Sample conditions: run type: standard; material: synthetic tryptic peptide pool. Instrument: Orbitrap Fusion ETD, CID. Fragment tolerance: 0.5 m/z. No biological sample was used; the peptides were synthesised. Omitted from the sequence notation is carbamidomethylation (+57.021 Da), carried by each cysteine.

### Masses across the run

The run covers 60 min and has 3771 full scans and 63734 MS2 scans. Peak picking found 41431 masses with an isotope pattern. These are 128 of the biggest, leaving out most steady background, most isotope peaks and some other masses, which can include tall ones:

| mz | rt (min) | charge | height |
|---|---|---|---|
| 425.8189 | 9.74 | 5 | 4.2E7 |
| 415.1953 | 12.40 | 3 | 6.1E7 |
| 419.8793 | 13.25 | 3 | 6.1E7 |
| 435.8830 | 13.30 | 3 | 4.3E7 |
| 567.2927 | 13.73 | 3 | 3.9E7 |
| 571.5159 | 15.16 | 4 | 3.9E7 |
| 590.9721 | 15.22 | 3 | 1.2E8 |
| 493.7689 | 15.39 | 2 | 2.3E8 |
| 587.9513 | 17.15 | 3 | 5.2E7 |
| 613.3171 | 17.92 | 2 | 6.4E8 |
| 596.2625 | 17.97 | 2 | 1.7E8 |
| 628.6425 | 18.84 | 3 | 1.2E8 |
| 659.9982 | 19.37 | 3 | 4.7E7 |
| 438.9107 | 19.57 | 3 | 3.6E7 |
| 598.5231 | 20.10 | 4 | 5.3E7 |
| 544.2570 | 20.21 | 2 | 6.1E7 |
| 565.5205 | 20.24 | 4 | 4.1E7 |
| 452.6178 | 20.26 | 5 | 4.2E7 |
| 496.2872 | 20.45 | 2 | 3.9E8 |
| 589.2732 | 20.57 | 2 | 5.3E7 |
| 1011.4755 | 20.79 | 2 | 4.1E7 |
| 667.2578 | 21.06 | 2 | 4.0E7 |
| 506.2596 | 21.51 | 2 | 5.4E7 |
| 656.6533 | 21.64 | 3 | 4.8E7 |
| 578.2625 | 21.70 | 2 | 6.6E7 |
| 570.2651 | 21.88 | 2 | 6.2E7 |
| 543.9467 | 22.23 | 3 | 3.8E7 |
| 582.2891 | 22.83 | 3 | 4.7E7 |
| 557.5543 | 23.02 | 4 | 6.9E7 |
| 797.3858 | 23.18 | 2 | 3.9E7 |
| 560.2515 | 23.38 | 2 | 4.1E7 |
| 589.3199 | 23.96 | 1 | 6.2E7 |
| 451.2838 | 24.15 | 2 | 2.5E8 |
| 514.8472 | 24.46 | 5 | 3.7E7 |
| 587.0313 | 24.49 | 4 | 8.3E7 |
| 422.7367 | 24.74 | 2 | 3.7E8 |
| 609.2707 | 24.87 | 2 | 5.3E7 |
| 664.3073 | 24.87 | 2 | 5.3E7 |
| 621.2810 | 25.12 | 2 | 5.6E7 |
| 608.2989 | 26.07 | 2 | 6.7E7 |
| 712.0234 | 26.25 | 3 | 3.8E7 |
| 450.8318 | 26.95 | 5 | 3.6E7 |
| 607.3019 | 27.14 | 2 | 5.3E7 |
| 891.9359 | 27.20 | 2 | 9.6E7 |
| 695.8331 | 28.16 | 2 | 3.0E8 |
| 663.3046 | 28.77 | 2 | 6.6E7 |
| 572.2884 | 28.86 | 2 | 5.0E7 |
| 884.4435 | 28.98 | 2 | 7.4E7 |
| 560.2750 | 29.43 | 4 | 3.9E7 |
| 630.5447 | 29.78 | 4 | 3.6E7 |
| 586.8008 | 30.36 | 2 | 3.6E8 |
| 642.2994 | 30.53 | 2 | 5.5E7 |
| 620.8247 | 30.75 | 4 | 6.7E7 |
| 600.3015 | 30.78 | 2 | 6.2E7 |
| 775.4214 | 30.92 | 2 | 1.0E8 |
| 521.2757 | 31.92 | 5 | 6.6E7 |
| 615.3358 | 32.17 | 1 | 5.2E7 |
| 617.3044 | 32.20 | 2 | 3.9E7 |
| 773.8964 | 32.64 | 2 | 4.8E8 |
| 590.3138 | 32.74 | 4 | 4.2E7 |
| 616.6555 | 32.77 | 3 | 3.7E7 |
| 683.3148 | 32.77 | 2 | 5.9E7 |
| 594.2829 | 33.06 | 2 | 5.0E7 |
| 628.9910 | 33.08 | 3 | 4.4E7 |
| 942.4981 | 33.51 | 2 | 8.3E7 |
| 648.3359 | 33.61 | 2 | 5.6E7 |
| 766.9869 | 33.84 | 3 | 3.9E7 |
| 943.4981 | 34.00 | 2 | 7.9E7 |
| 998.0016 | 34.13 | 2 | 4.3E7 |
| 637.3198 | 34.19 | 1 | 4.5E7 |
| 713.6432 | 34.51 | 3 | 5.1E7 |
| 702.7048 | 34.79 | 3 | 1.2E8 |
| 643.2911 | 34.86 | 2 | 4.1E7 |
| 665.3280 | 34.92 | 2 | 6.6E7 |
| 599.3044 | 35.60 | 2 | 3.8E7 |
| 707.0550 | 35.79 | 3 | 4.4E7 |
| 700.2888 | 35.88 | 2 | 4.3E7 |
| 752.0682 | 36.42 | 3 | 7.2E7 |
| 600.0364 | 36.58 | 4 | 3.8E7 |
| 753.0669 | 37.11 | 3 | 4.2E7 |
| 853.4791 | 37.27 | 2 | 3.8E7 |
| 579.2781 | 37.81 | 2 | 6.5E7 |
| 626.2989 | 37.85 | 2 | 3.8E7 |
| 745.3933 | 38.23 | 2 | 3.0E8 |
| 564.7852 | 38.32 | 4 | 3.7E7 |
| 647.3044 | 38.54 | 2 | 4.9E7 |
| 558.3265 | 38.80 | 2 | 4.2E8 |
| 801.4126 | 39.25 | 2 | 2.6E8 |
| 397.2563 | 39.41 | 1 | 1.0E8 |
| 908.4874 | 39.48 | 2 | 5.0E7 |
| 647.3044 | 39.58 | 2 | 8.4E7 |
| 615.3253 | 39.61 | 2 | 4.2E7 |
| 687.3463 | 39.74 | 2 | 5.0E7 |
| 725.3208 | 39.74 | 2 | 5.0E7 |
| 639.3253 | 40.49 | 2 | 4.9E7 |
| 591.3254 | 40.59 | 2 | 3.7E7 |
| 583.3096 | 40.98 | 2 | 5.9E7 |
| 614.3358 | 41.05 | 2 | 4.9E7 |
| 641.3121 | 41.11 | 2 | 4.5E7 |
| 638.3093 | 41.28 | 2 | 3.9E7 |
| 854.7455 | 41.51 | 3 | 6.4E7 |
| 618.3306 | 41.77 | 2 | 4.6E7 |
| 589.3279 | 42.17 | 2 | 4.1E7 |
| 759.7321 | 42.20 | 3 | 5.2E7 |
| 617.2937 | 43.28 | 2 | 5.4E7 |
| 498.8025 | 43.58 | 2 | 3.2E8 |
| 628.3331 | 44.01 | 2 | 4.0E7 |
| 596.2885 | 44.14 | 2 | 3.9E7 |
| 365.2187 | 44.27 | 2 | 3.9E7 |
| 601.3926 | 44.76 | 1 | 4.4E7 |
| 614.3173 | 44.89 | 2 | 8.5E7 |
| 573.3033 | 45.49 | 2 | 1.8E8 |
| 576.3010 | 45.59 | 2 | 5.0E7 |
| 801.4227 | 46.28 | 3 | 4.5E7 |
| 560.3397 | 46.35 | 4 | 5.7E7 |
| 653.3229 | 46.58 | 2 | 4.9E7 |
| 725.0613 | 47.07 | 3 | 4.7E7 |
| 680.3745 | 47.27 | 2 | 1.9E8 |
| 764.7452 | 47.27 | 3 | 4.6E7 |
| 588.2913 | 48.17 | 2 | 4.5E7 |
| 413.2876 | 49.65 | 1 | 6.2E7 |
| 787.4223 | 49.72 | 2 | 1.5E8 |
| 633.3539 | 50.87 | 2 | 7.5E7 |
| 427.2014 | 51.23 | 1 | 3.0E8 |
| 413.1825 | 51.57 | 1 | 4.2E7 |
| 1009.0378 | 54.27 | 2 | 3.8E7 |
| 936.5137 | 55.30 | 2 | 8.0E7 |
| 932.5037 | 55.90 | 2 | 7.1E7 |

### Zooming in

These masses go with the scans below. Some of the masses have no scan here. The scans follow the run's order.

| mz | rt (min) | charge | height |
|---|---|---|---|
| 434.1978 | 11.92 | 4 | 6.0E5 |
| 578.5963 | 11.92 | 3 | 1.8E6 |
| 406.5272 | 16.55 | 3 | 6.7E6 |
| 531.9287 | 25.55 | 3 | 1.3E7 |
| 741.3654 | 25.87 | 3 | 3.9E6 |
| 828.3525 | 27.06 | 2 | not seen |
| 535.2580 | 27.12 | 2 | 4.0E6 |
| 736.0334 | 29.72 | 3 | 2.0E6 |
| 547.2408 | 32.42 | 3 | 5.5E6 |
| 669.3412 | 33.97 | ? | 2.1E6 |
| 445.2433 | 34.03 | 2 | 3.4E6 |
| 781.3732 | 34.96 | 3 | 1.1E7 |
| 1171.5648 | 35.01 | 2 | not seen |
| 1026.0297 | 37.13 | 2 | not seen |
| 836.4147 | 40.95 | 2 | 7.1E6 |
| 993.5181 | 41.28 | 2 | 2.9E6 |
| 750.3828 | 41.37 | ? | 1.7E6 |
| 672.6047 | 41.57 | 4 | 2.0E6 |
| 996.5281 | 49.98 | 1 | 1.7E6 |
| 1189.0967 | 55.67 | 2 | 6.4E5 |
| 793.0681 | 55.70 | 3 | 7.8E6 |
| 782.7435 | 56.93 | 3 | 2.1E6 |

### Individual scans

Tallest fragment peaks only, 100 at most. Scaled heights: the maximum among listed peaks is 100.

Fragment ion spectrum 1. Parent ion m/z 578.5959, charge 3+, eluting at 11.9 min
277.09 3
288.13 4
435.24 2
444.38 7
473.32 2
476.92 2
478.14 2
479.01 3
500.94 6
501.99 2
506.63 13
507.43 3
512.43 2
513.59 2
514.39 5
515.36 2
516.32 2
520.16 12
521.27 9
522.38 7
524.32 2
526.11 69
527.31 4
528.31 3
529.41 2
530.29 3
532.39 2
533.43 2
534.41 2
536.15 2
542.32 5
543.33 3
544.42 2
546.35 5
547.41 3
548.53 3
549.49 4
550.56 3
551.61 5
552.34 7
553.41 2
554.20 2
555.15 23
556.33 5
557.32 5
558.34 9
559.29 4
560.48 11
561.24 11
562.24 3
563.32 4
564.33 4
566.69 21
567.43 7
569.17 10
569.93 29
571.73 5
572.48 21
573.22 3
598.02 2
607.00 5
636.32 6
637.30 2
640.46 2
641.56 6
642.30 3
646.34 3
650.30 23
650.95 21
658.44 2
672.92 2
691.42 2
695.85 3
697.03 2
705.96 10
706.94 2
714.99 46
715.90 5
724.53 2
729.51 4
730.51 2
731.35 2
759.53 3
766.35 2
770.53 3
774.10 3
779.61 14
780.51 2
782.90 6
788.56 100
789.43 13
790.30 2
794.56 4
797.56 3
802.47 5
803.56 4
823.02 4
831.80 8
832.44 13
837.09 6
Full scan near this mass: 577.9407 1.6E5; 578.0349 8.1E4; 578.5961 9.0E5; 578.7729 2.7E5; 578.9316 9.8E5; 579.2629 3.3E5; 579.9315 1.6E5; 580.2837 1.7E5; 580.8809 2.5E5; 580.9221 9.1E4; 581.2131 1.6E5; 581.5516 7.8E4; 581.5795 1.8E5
What each peak is:
- y6, 770.53
- y11++, 650.30
- y12++ +E, 714.99
- y13++ +F, 788.56
- y13+++, 526.11
- y14+++ +S, 555.15
- b4, 435.24
- y12-H2O++, 705.96
- b7 or y13-H2O++, 779.61
Proposed peptide: ASFESEQANKDHNEK
Estimated probability: 0.99

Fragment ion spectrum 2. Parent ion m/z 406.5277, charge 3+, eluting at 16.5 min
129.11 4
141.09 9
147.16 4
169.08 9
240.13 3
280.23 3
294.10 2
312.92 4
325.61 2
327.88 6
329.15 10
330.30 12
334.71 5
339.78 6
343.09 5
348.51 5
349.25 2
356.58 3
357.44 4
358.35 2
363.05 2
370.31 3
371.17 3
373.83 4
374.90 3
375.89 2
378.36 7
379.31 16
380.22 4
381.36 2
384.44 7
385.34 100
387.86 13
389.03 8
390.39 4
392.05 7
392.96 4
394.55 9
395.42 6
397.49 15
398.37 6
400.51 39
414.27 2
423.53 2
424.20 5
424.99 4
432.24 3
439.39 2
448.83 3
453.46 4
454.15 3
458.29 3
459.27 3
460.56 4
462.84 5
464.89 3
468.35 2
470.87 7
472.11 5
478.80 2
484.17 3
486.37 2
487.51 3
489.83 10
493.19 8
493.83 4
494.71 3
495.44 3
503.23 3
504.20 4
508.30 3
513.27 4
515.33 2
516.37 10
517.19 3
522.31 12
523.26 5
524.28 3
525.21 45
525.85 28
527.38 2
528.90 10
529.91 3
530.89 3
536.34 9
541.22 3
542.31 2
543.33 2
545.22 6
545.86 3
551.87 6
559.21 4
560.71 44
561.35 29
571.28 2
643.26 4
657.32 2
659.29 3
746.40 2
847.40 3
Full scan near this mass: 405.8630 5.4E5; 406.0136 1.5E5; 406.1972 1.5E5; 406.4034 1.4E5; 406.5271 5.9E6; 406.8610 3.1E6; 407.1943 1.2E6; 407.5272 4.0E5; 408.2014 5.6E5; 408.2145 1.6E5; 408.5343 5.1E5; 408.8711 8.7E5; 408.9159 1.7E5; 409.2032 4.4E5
What each peak is:
- y1 +K, 147.16
- y2 +M(ox), 294.10
- y4 +DL, 522.31
- y5 +H, 659.29
- y5++, 330.30
- y6 +S, 746.40
- y7 +T, 847.40
- y8++ +M, 489.83
- y9++ +A, 525.21
- y10++ +A, 560.71
- b2 +PA, 169.08
- b3 +A, 240.13
- b6 +MTS, 559.21
- b10++, 536.34
- y9-H2O++, 516.37
- b8-H2O++, 397.49
- a2, 141.09
- precursor-H2O+++, 400.51
- y4 isotope, 523.26
Proposed peptide: PAAMTSHDLM(ox)K
Estimated probability: 0.99

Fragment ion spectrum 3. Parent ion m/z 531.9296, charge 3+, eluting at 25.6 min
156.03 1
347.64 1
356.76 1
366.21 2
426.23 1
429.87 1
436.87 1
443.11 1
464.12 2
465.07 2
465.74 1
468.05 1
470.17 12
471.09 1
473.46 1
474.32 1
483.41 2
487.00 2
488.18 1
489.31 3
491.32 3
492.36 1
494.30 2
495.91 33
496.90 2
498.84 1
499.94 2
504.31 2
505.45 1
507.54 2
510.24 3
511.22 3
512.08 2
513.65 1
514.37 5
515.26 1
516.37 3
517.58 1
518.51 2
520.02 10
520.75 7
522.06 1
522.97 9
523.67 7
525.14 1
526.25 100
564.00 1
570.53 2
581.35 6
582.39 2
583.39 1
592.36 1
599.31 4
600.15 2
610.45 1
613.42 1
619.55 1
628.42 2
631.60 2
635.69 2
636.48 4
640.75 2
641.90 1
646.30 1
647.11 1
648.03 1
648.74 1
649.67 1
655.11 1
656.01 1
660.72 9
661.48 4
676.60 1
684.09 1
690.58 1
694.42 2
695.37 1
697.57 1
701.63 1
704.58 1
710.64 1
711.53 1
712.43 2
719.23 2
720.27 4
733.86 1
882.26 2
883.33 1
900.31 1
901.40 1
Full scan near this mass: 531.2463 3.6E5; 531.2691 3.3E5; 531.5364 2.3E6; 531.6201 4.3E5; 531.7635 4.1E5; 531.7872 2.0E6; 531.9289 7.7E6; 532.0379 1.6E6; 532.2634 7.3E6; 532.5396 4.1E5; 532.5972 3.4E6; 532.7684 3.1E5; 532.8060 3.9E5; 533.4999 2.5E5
What each peak is:
- y5, 581.35
- y6 +I, 694.42
- y10++, 635.69
- y11+++ +H, 470.17
- b7-H2O, 882.26
- precursor-H2O+++, 526.25
- y5 isotope, 582.39
- b7-H2O isotope, 883.33
Proposed peptide: EGHSYYYISKPIH
Estimated probability: 0.99

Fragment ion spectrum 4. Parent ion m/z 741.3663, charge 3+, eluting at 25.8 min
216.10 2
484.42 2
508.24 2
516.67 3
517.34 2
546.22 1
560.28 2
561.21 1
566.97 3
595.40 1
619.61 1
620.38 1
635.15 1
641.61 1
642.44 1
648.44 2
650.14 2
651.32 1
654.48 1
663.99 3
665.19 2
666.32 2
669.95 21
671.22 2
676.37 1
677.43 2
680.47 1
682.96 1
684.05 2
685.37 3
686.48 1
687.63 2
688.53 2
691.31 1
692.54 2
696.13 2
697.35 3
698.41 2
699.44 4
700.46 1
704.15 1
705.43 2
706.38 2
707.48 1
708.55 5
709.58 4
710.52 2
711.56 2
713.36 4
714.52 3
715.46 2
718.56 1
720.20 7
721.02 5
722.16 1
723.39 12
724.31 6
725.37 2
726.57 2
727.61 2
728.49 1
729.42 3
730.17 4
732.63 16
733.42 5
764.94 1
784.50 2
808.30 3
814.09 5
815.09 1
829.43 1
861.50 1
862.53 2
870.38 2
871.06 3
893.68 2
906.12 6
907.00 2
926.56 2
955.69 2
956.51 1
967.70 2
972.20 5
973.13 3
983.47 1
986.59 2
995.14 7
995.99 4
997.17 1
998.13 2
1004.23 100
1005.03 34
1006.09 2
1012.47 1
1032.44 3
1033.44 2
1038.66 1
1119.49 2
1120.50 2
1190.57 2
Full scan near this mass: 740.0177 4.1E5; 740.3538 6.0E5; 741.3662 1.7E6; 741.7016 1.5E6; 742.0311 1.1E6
What each peak is:
- y9, 1032.44
- y10 +S, 1119.49
- y12++ +SY, 685.37
- y15++ +SVA, 814.09
- y16++ +I, 870.38
- y17++ +A, 906.12
- y18++ +V, 955.69
- y19++ +P, 1004.23
- y19+++, 669.95
- y9 isotope, 1033.44
- y10 isotope, 1120.50
Proposed peptide: SKPVAISVASYSPM(ox)SSQDHSK
Estimated probability: 0.99

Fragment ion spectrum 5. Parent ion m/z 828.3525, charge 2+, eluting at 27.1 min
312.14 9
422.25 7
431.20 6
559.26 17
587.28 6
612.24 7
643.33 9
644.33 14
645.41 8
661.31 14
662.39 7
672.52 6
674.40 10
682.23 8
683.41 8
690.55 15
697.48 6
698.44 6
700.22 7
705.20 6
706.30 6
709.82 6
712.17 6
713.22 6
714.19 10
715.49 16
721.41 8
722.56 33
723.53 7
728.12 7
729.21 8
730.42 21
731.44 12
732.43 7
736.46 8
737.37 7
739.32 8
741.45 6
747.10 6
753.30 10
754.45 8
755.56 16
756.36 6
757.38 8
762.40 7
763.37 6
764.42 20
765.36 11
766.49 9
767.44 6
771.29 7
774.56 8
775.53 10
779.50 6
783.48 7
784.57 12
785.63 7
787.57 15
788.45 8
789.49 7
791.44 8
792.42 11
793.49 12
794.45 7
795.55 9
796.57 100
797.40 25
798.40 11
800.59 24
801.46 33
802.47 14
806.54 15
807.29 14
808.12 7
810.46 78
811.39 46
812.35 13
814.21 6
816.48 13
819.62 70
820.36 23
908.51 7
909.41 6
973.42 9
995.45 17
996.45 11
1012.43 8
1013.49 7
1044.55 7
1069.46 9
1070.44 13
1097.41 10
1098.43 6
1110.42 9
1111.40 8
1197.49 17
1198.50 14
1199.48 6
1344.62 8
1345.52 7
What each peak is:
- y3 +FQK, 422.25
- y4 +H, 559.26
- y5 +D, 674.40
- y7 +SM(ox), 908.51
- y8 +S, 995.45
- y9 +D, 1110.42
- y10 +S, 1197.49
- y11 +F, 1344.62
- y12++ +V, 722.56
- b3 +PDV, 312.14
- b6 +FSD, 661.31
- b10, 1097.41
- b13++ +HFQ, 755.56
- b6-H2O, 643.33
- b7-H2O, 730.42
- a4, 431.20
- precursor-H2O++, 819.62
- b6 isotope, 662.39
- b7-H2O isotope, 731.44
- y8 isotope, 996.45
- b10 isotope, 1098.43
- y9 isotope, 1111.40
- y10 isotope, 1198.50
- y11 isotope, 1345.52
Proposed peptide: PDVFSDSSM(ox)DHFQK
Estimated probability: 0.99

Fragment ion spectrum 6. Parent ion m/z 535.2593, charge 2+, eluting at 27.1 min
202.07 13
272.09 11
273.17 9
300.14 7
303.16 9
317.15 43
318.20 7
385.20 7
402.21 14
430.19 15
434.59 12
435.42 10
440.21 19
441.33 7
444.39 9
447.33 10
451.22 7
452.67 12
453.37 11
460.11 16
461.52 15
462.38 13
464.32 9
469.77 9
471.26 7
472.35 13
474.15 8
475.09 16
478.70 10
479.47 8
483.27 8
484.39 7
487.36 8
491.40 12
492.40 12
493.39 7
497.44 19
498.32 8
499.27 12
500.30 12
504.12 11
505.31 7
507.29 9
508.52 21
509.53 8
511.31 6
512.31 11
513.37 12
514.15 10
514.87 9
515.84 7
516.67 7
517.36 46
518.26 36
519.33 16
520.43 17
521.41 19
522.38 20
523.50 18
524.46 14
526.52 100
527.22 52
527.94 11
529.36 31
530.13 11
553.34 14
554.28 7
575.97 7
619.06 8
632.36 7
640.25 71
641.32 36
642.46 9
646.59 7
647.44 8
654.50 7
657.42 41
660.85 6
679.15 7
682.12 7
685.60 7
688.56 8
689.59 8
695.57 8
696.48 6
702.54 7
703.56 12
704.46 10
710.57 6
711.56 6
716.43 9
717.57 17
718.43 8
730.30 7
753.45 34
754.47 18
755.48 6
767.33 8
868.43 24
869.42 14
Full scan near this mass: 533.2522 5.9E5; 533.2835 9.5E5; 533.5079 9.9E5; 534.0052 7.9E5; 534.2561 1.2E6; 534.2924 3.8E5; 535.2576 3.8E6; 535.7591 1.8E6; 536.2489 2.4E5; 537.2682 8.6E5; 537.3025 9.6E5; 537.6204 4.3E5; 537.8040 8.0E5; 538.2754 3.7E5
What each peak is:
- y2 +HF, 303.16
- y3 +H, 440.21
- y4 +I, 553.34
- y5 +S, 640.25
- y6 +I, 753.45
- y7 +D, 868.43
- b2 +SN, 202.07
- b3 +D, 317.15
- b4 +I, 430.19
- b5 +S, 517.36
- b7 +IH, 767.33
- b3-NH3, 300.14
- precursor-H2O++, 526.52
- precursor-NH3++, 527.22
- y3 isotope, 441.33
- y4 isotope, 554.28
- y5 isotope, 641.32
- y6 isotope, 754.47
- y7 isotope, 869.42
Proposed peptide: SNDISIHHF
Estimated probability: 0.99

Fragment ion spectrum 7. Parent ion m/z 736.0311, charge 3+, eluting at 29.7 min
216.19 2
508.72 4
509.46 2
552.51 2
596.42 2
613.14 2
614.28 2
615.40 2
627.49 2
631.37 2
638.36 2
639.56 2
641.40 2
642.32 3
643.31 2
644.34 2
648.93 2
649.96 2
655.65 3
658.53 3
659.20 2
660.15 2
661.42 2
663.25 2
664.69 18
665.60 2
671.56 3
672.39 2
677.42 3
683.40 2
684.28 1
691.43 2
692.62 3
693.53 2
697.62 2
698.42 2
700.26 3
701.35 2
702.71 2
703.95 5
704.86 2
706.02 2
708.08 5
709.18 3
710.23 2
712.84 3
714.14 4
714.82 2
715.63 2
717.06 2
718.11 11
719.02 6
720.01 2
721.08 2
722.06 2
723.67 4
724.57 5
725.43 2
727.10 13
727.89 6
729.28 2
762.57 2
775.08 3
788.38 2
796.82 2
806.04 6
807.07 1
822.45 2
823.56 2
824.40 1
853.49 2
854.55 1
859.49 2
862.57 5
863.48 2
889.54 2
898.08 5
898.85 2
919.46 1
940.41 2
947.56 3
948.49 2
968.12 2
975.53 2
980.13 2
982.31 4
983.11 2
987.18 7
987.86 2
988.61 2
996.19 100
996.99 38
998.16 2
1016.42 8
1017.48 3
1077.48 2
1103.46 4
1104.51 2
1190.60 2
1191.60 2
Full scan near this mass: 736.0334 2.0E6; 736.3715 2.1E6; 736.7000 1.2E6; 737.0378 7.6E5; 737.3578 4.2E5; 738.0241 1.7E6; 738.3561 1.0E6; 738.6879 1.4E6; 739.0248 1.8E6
Against scan 4, this peptide measures about 16.01 Da lighter. Shifted by that mass, divided by the ion's charge: that scan's y9 to 1016.42, y12++ to 677.42, y15++ to 806.04, y16++ to 862.57, y17++ to 898.08.
What each peak is:
- y7, 788.38
- y9 +PM, 1016.42
- y12++ +SYS, 677.42
- y13++ +A, 712.84
- y15++ +SV, 806.04
- y16++ +I, 862.57
- y17++ +A, 898.08
- y18++ +V, 947.56
- y19++ +P, 996.19
- y19+++, 664.69
- b7, 683.40
- b12, 1190.60
- y9 isotope, 1017.48
- b12 isotope, 1191.60
Proposed peptide: SKPVAISVASYSPMSSQDHSK
Estimated probability: 0.99

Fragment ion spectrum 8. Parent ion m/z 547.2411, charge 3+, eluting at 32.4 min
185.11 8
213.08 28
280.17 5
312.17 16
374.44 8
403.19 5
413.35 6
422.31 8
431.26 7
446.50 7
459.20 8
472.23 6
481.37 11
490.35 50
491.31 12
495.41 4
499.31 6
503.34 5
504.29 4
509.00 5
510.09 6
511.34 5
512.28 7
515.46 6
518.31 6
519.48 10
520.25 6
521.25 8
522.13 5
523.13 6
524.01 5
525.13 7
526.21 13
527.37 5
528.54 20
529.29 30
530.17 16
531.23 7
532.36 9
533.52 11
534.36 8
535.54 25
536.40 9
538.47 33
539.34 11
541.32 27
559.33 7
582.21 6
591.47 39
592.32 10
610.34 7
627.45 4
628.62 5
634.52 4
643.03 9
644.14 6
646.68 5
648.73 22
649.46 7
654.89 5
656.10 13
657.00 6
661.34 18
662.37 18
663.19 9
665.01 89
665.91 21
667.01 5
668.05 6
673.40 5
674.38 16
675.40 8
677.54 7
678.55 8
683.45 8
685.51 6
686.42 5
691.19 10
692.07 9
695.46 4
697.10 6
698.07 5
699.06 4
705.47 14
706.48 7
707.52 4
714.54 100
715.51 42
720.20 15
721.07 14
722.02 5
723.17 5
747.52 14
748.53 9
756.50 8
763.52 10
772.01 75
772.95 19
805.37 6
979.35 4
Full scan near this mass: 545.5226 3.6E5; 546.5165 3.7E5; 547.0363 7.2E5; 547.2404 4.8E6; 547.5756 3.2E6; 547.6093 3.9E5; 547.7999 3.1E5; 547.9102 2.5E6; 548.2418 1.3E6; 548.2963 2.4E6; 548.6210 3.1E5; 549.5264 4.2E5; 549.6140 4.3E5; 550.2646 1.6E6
Compared with scan 5, the neutral mass is about 15.99 Da lighter. Shared peaks include that scan's b3, b6, y3, y4 and y5. Shifted by that mass, divided by the ion's charge: scan 5's b13++ to 747.52, y8 to 979.35, y12++ to 714.54.
What each peak is:
- y3 +FQK, 422.31
- y4 +H, 559.33
- y5 +D, 674.38
- y6 +M, 805.37
- y8 +SS, 979.35
- y8++, 490.35
- y10++ +SD, 591.47
- y11++ +F, 665.01
- y12++ +V, 714.54
- y13++ +D, 772.01
- b2 +PD, 213.08
- b3 +V, 312.17
- b4 +F, 459.20
- b6 +SD, 661.34
- b12++, 683.45
- b13++ +Q, 747.52
- b10-H2O++, 532.36
- a2, 185.11
- y5 isotope, 675.40
Proposed peptide: PDVFSDSSMDHFQK
Estimated probability: 0.99

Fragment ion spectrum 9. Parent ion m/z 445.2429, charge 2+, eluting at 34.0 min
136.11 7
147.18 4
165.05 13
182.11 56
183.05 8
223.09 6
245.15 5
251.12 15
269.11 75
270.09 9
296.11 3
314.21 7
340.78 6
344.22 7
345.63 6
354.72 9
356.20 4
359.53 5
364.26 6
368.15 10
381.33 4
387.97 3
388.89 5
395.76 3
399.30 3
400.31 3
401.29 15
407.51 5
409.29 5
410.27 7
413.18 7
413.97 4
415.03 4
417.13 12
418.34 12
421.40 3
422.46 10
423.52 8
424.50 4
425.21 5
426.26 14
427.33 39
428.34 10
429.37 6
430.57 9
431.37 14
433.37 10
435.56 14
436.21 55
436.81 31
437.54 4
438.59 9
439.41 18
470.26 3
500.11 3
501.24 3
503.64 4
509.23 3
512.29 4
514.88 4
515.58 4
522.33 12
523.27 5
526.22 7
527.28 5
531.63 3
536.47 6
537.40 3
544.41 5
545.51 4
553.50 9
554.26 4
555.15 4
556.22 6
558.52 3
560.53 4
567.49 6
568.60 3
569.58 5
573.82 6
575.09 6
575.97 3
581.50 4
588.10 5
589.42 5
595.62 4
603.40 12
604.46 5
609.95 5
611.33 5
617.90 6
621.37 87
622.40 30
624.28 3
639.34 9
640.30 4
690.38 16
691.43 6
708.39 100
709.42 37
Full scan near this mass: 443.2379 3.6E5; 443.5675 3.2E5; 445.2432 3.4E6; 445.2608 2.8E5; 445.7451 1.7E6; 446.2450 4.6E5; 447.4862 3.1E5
What each peak is:
- y1 +Y, 182.11
- y2 +S, 269.11
- y3 +V, 368.15
- y5 +GT, 526.22
- y6 +L, 639.34
- b2 +LH, 251.12
- b3 +L, 364.26
- b5 +GT, 522.33
- b6 +V, 621.37
- b7 +S, 708.39
- b7++, 354.72
- y1-NH3, 165.05
- b6-H2O, 603.40
- b7-H2O, 690.38
- precursor-H2O++, 436.21
- immonium Y, 136.11
- b5 isotope, 523.27
- b6-H2O isotope, 604.46
- b6 isotope, 622.40
- y6 isotope, 640.30
- b7-H2O isotope, 691.43
- b7 isotope, 709.42
Proposed peptide: LHLGTVSY
Estimated probability: 0.99

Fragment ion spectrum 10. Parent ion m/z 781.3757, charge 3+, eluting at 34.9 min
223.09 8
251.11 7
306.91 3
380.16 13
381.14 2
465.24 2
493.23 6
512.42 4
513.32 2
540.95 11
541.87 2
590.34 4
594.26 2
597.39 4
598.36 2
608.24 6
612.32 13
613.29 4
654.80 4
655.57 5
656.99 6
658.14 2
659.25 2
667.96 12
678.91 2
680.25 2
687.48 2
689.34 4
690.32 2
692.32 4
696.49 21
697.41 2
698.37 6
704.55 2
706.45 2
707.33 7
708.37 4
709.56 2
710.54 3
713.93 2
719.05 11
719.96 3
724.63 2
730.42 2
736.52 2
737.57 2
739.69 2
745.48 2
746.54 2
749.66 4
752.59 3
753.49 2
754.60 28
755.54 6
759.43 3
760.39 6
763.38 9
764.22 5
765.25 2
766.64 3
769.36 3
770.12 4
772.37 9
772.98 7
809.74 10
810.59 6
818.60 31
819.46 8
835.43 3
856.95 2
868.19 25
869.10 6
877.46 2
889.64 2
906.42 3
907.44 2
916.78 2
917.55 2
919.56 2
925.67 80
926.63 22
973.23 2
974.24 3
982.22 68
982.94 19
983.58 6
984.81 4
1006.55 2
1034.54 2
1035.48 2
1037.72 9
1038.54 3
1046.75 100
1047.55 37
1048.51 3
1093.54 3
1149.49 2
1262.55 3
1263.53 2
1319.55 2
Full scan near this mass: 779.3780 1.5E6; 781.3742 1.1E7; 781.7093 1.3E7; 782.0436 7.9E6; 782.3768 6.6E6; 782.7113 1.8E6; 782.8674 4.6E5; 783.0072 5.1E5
What each peak is:
- y5, 612.32
- y10++, 540.95
- y11++ +L, 597.39
- y12++ +D, 654.80
- y13++ +Q, 719.05
- y14++ +A, 754.60
- y15++ +Q, 818.60
- y16++ +V, 868.19
- y17++ +D, 925.67
- y18++ +I, 982.22
- y19++ +E, 1046.75
- b2 +SY, 251.11
- b3 +E, 380.16
- b4 +I, 493.23
- b5 +D, 608.24
- b7 +VQ, 835.43
- b8 +A, 906.42
- b9 +Q, 1034.54
- b10 +D, 1149.49
- b11 +L, 1262.55
- y19-H2O++, 1037.72
- b5-H2O, 590.34
- b6-H2O, 689.34
- b15++ or y15-H2O++, 809.74
- b3 isotope, 381.14
- y5 isotope, 613.29
- b6-H2O isotope, 690.32
- b8 isotope, 907.44
- b9 isotope, 1035.48
- b11 isotope, 1263.53
Proposed peptide: SYEIDVQAQDLGPNSIPAHCK
Estimated probability: 0.99

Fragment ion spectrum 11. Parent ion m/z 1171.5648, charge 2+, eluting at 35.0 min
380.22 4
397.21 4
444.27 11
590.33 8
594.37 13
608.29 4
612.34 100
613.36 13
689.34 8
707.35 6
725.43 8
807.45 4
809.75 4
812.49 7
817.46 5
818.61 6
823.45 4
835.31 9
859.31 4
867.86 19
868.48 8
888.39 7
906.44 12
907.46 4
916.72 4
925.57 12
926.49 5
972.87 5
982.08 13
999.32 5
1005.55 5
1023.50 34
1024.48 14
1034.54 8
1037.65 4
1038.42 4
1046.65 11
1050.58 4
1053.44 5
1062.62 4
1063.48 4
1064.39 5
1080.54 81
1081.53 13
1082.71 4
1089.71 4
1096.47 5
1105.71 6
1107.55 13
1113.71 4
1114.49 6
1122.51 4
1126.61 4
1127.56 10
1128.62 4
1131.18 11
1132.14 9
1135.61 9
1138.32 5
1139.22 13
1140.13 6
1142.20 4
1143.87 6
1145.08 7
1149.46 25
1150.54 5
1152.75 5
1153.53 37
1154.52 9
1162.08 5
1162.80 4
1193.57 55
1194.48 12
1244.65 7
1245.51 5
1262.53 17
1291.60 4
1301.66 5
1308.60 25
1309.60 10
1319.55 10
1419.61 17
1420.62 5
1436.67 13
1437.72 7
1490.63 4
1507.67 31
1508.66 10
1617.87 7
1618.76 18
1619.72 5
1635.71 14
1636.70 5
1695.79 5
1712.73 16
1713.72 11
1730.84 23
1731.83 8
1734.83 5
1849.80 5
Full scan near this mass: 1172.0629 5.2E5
The same neutral mass as scan 10, at another charge and at about the same time. Shared peaks include scan 10's b9, b10, b11, y5, y16++, y17++, y18++ and y19++.
What each peak is:
- y3 +HCK, 444.27
- y5 +PA, 612.34
- y6 +I, 725.43
- y7 +S, 812.49
- y9 +PN, 1023.50
- y10 +G, 1080.54
- y11 +L, 1193.57
- y12 +D, 1308.60
- y13 +Q, 1436.67
- y14 +A, 1507.67
- y15 +Q, 1635.71
- y16 +V, 1734.83
- y16++, 867.86
- y17 +D, 1849.80
- y17++, 925.57
- y18++ +I, 982.08
- y19++ +E, 1046.65
- b3 +SYE, 380.22
- b5 +ID, 608.29
- b7 +VQ, 835.31
- b8 +A, 906.44
- b9 +Q, 1034.54
- b10 +D, 1149.46
- b11 +L, 1262.53
- b12 +G, 1319.55
- b16, 1730.84
- y9-H2O, 1005.55
- y10-NH3, 1063.48
- y13-NH3, 1419.61
- y14-NH3, 1490.63
- y15-NH3, 1618.76
- b5-H2O, 590.33
- b6-H2O, 689.34
- b7-H2O, 817.46
- b8-H2O, 888.39
- b11-H2O, 1244.65
- b12-H2O, 1301.66
- b16-H2O, 1712.73
- a7, 807.45
- y5 isotope, 613.36
- b8 isotope, 907.46
- y9 isotope, 1024.48
- y10 isotope, 1081.53
- b10 isotope, 1150.54
- y11 isotope, 1194.48
- y12 isotope, 1309.60
- y13-NH3 isotope, 1420.62
- y13 isotope, 1437.72
- y14 isotope, 1508.66
- y15-NH3 isotope, 1619.72
- y15 isotope, 1636.70
- b16 isotope, 1731.83
Proposed peptide: SYEIDVQAQDLGPNSIPAHCK
Estimated probability: 0.99

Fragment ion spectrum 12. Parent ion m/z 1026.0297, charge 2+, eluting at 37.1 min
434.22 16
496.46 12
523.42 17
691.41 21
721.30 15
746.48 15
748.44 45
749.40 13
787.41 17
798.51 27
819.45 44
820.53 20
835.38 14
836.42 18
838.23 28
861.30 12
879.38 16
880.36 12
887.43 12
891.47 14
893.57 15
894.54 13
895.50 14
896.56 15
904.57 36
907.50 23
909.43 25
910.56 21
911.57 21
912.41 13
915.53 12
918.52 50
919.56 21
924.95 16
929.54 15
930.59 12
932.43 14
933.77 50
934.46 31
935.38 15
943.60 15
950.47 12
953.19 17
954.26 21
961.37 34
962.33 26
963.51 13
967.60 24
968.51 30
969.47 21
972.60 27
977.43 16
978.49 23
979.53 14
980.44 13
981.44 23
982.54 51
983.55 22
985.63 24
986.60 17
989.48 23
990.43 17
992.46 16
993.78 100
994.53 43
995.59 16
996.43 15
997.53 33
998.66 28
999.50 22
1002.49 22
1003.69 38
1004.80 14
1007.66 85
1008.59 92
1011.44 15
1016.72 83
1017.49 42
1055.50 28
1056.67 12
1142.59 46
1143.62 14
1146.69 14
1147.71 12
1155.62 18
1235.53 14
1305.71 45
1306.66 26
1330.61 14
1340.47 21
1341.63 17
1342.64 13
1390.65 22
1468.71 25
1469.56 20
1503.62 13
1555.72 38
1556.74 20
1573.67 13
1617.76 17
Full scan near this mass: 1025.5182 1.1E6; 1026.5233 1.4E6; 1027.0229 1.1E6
What each peak is:
- y4, 434.22
- y7 +HNI, 798.51
- y9 +GL, 968.51
- y11 +SS, 1142.59
- y12 +Y, 1305.71
- y13 +Y, 1468.71
- y14 +S, 1555.72
- y17++ +PTL, 933.77
- y18++ +S, 977.43
- b7, 746.48
- b8 +Y, 909.43
- b13, 1390.65
- b15 +NI, 1617.76
- y9-H2O, 950.47
- b8-H2O, 891.47
- b9-H2O, 978.49
- b12-H2O, 1235.53
- y10 or a10, 1055.50
- precursor-H2O++, 1016.72
- y9 isotope, 969.47
- b9-H2O isotope, 979.53
- y11 isotope, 1143.62
- y12 isotope, 1306.66
- y13 isotope, 1469.56
- y14 isotope, 1556.74
Proposed peptide: PSPTLSYYSSGLHNISVTK
Estimated probability: 0.99

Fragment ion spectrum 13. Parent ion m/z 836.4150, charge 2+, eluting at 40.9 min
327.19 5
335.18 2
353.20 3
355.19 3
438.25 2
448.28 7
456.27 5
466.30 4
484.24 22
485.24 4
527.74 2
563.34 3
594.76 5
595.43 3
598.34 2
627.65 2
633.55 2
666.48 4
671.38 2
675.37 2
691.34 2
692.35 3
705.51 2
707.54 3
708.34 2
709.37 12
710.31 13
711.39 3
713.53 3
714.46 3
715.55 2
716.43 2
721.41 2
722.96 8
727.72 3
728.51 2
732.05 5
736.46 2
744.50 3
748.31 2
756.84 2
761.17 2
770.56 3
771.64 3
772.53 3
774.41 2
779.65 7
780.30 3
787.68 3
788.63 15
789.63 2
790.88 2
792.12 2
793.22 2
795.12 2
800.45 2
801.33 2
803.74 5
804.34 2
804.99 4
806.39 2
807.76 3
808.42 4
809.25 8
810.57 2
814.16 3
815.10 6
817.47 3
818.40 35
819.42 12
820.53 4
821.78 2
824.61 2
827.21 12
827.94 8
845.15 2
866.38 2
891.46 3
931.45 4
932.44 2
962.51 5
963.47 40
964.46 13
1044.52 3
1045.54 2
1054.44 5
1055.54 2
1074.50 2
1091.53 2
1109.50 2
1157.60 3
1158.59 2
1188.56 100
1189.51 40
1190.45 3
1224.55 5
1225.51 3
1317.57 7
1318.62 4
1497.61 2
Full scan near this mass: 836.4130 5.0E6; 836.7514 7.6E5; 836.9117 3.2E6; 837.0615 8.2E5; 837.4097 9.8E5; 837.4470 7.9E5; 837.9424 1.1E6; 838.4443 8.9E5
What each peak is:
- y3 +CLR, 448.28
- y5 +FD, 710.31
- y6 +V, 809.25
- y8 +PG, 963.47
- y10 +PQ, 1188.56
- y10++, 594.76
- y11 +E, 1317.57
- b4, 355.19
- b5 +E, 484.24
- b7 +PQ, 709.37
- b8 +P, 806.39
- b10 +GV, 962.51
- b11 +F, 1109.50
- b12 +D, 1224.55
- b5-H2O, 466.30
- b7-H2O, 691.34
- a4, 327.19
- a5, 456.27
- precursor-H2O++, 827.21
- b5 isotope, 485.24
- y5 isotope, 711.39
- y8 isotope, 964.46
- y10 isotope, 1189.51
- b12 isotope, 1225.51
- y11 isotope, 1318.62
Proposed peptide: PSGLEPQPGVFDCLR
Estimated probability: 0.99

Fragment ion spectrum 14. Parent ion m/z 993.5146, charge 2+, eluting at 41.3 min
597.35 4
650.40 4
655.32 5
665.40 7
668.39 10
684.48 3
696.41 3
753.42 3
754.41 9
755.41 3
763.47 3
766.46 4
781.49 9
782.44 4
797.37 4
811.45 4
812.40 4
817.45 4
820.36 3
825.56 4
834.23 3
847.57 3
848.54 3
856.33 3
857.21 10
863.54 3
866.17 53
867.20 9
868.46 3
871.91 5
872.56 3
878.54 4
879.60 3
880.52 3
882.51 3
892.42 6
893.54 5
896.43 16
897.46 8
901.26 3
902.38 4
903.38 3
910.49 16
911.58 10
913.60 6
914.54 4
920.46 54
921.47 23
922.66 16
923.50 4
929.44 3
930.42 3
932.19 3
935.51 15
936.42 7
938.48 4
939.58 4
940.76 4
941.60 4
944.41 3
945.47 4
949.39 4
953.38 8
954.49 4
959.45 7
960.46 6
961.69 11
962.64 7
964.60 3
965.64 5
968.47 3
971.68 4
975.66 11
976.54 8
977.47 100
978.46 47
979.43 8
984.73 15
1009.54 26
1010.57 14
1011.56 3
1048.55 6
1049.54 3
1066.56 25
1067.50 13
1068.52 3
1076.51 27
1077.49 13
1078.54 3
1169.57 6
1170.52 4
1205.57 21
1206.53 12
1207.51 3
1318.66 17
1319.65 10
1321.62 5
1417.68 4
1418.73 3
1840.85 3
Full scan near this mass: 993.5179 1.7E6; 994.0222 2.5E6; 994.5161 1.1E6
What each peak is:
- y6, 665.40
- y7 +T, 766.46
- y9 +PG, 920.46
- y10 +G, 977.47
- y11 +V, 1076.51
- y12 +E, 1205.57
- y13 +L, 1318.66
- y14 +V, 1417.68
- b6, 668.39
- b7 +L, 781.49
- b8 +E, 910.49
- b9 +V, 1009.54
- b10 +G, 1066.56
- b13 +PGT, 1321.62
- y9-H2O, 902.38
- y10-H2O, 959.45
- b6-H2O, 650.40
- b7-H2O, 763.47
- b8-H2O, 892.42
- b10-H2O, 1048.55
- a7, 753.42
- a8, 882.51
- precursor-H2O++, 984.73
- b7 isotope, 782.44
- b8 isotope, 911.58
- y9 isotope, 921.47
- y10 isotope, 978.46
- b9 isotope, 1010.57
- b10 isotope, 1067.50
- y11 isotope, 1077.49
- y12 isotope, 1206.53
- y13 isotope, 1319.65
- y14 isotope, 1418.73
Proposed peptide: RPTDVVLEVGPGTGNM(ox)TVK
Estimated probability: 0.90

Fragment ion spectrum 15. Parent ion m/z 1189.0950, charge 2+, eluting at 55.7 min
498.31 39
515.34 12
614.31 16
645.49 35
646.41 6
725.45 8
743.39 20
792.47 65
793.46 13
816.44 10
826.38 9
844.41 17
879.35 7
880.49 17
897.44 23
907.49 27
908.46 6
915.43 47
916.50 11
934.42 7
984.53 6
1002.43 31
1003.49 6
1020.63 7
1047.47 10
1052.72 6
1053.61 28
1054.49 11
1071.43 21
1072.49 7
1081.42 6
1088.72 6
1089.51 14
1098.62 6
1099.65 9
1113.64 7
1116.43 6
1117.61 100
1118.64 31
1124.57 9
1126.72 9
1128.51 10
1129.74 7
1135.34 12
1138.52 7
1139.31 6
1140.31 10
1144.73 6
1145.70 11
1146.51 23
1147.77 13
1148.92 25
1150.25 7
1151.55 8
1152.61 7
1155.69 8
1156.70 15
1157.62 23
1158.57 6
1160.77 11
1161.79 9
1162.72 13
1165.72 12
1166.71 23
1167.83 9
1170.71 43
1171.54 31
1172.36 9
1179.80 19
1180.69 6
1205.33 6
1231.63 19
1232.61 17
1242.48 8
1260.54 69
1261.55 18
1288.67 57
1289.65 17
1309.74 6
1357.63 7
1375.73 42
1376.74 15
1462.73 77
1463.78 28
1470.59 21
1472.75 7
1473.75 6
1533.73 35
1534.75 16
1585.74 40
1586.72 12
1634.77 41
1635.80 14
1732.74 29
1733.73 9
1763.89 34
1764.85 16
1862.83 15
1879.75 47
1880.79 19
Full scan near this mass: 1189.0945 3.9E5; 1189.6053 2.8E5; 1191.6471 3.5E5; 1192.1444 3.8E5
What each peak is:
- y4, 498.31
- y5 +F, 645.49
- y6 +F, 792.47
- y7 +D, 907.49
- y8 +L, 1020.63
- y9 +P, 1117.61
- y10 +N, 1231.63
- y11 +G, 1288.67
- y12 +S, 1375.73
- y13 +S, 1462.73
- y14 +A, 1533.73
- y15 +T, 1634.77
- y16 +E, 1763.89
- y20++, 1138.52
- b4, 515.34
- b5 +V, 614.31
- b6 +E, 743.39
- b7 +T, 844.41
- b8 +A, 915.43
- b9 +S, 1002.43
- b10 +S, 1089.51
- b11 +G, 1146.51
- b12 +N, 1260.54
- b13 +P, 1357.63
- b14 +L, 1470.59
- b15 +D, 1585.74
- b16 +F, 1732.74
- b17 +F, 1879.75
- y9-H2O, 1099.65
- b7-H2O, 826.38
- b8-H2O, 897.44
- b9-H2O, 984.53
- b10-H2O, 1071.43
- b11-H2O, 1128.51
- b12-H2O, 1242.48
- a7, 816.44
- b17-NH3 or y17, 1862.83
- y5 isotope, 646.41
- y6 isotope, 793.46
- y7 isotope, 908.46
- b8 isotope, 916.50
- y9 isotope, 1118.64
- y10 isotope, 1232.61
- b12 isotope, 1261.55
- y11 isotope, 1289.65
- y12 isotope, 1376.74
- y13 isotope, 1463.78
- y14 isotope, 1534.75
- b15 isotope, 1586.72
- y15 isotope, 1635.80
- b16 isotope, 1733.73
- y16 isotope, 1764.85
- b17 isotope, 1880.79
Proposed peptide: THEFVETASSGNPLDFFPILR
Estimated probability: 0.99

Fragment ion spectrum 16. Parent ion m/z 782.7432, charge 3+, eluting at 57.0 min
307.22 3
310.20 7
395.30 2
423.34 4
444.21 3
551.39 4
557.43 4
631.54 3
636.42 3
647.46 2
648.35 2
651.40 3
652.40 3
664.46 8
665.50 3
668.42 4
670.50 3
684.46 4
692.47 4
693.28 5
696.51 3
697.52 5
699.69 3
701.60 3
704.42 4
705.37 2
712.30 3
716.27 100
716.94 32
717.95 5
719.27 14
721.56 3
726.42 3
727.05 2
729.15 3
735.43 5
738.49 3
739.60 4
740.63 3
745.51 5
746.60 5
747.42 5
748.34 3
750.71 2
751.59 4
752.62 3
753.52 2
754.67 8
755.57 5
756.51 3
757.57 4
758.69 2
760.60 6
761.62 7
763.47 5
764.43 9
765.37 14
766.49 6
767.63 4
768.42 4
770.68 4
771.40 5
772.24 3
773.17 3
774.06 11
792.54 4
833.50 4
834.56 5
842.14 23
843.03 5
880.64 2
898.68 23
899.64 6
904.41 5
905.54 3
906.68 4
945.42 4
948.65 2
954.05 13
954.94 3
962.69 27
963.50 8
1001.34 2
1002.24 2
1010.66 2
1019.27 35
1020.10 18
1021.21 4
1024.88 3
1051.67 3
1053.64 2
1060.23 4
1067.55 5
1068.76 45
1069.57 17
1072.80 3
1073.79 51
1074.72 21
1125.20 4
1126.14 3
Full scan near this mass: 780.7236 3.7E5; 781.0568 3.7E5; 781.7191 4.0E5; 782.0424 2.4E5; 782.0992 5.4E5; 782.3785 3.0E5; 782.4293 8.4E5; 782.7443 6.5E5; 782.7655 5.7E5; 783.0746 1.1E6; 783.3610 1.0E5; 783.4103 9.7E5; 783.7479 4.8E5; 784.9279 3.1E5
What each peak is:
- y2 +CK, 307.22
- y3 +H, 444.21
- y4 +L, 557.43
- y5 +F, 704.42
- y7 +AE, 904.41
- y8 +Y, 1067.55
- y14++, 842.14
- y15++ +L, 898.68
- y16++ +Q, 962.69
- y17++ +L, 1019.27
- y18++ +V, 1068.76
- b3 +PLV, 310.20
- b4 +L, 423.34
- b5 +Q, 551.39
- b6 +L, 664.46
- b7 +V, 763.47
- b9 +NA, 948.65
- b6 isotope, 665.50
- y7 isotope, 905.54
Proposed peptide: PLVLQLVNATTEYAEFLHCK
Estimated probability: 0.99

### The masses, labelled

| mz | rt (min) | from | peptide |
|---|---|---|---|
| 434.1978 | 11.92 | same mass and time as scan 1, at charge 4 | ASFESEQANKDHNEK |
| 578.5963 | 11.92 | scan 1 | ASFESEQANKDHNEK |
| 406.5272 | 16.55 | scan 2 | PAAMTSHDLM(ox)K |
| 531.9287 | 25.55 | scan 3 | EGHSYYYISKPIH |
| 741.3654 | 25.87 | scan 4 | SKPVAISVASYSPM(ox)SSQDHSK |
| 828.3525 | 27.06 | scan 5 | PDVFSDSSM(ox)DHFQK |
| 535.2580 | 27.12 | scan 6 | SNDISIHHF |
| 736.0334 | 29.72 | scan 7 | SKPVAISVASYSPMSSQDHSK |
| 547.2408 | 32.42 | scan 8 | PDVFSDSSMDHFQK |
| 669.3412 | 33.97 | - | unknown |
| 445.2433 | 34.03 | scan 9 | LHLGTVSY |
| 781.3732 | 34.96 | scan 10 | SYEIDVQAQDLGPNSIPAHCK |
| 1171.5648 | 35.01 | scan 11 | SYEIDVQAQDLGPNSIPAHCK |
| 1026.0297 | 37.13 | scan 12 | PSPTLSYYSSGLHNISVTK |
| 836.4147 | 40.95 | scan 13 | PSGLEPQPGVFDCLR |
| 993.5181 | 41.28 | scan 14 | RPTDVVLEVGPGTGNM(ox)TVK |
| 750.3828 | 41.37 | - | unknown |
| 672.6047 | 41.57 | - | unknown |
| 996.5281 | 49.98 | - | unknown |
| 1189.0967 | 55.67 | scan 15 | THEFVETASSGNPLDFFPILR |
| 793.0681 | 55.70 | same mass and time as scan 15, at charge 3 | THEFVETASSGNPLDFFPILR |
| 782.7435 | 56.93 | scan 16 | PLVLQLVNATTEYAEFLHCK |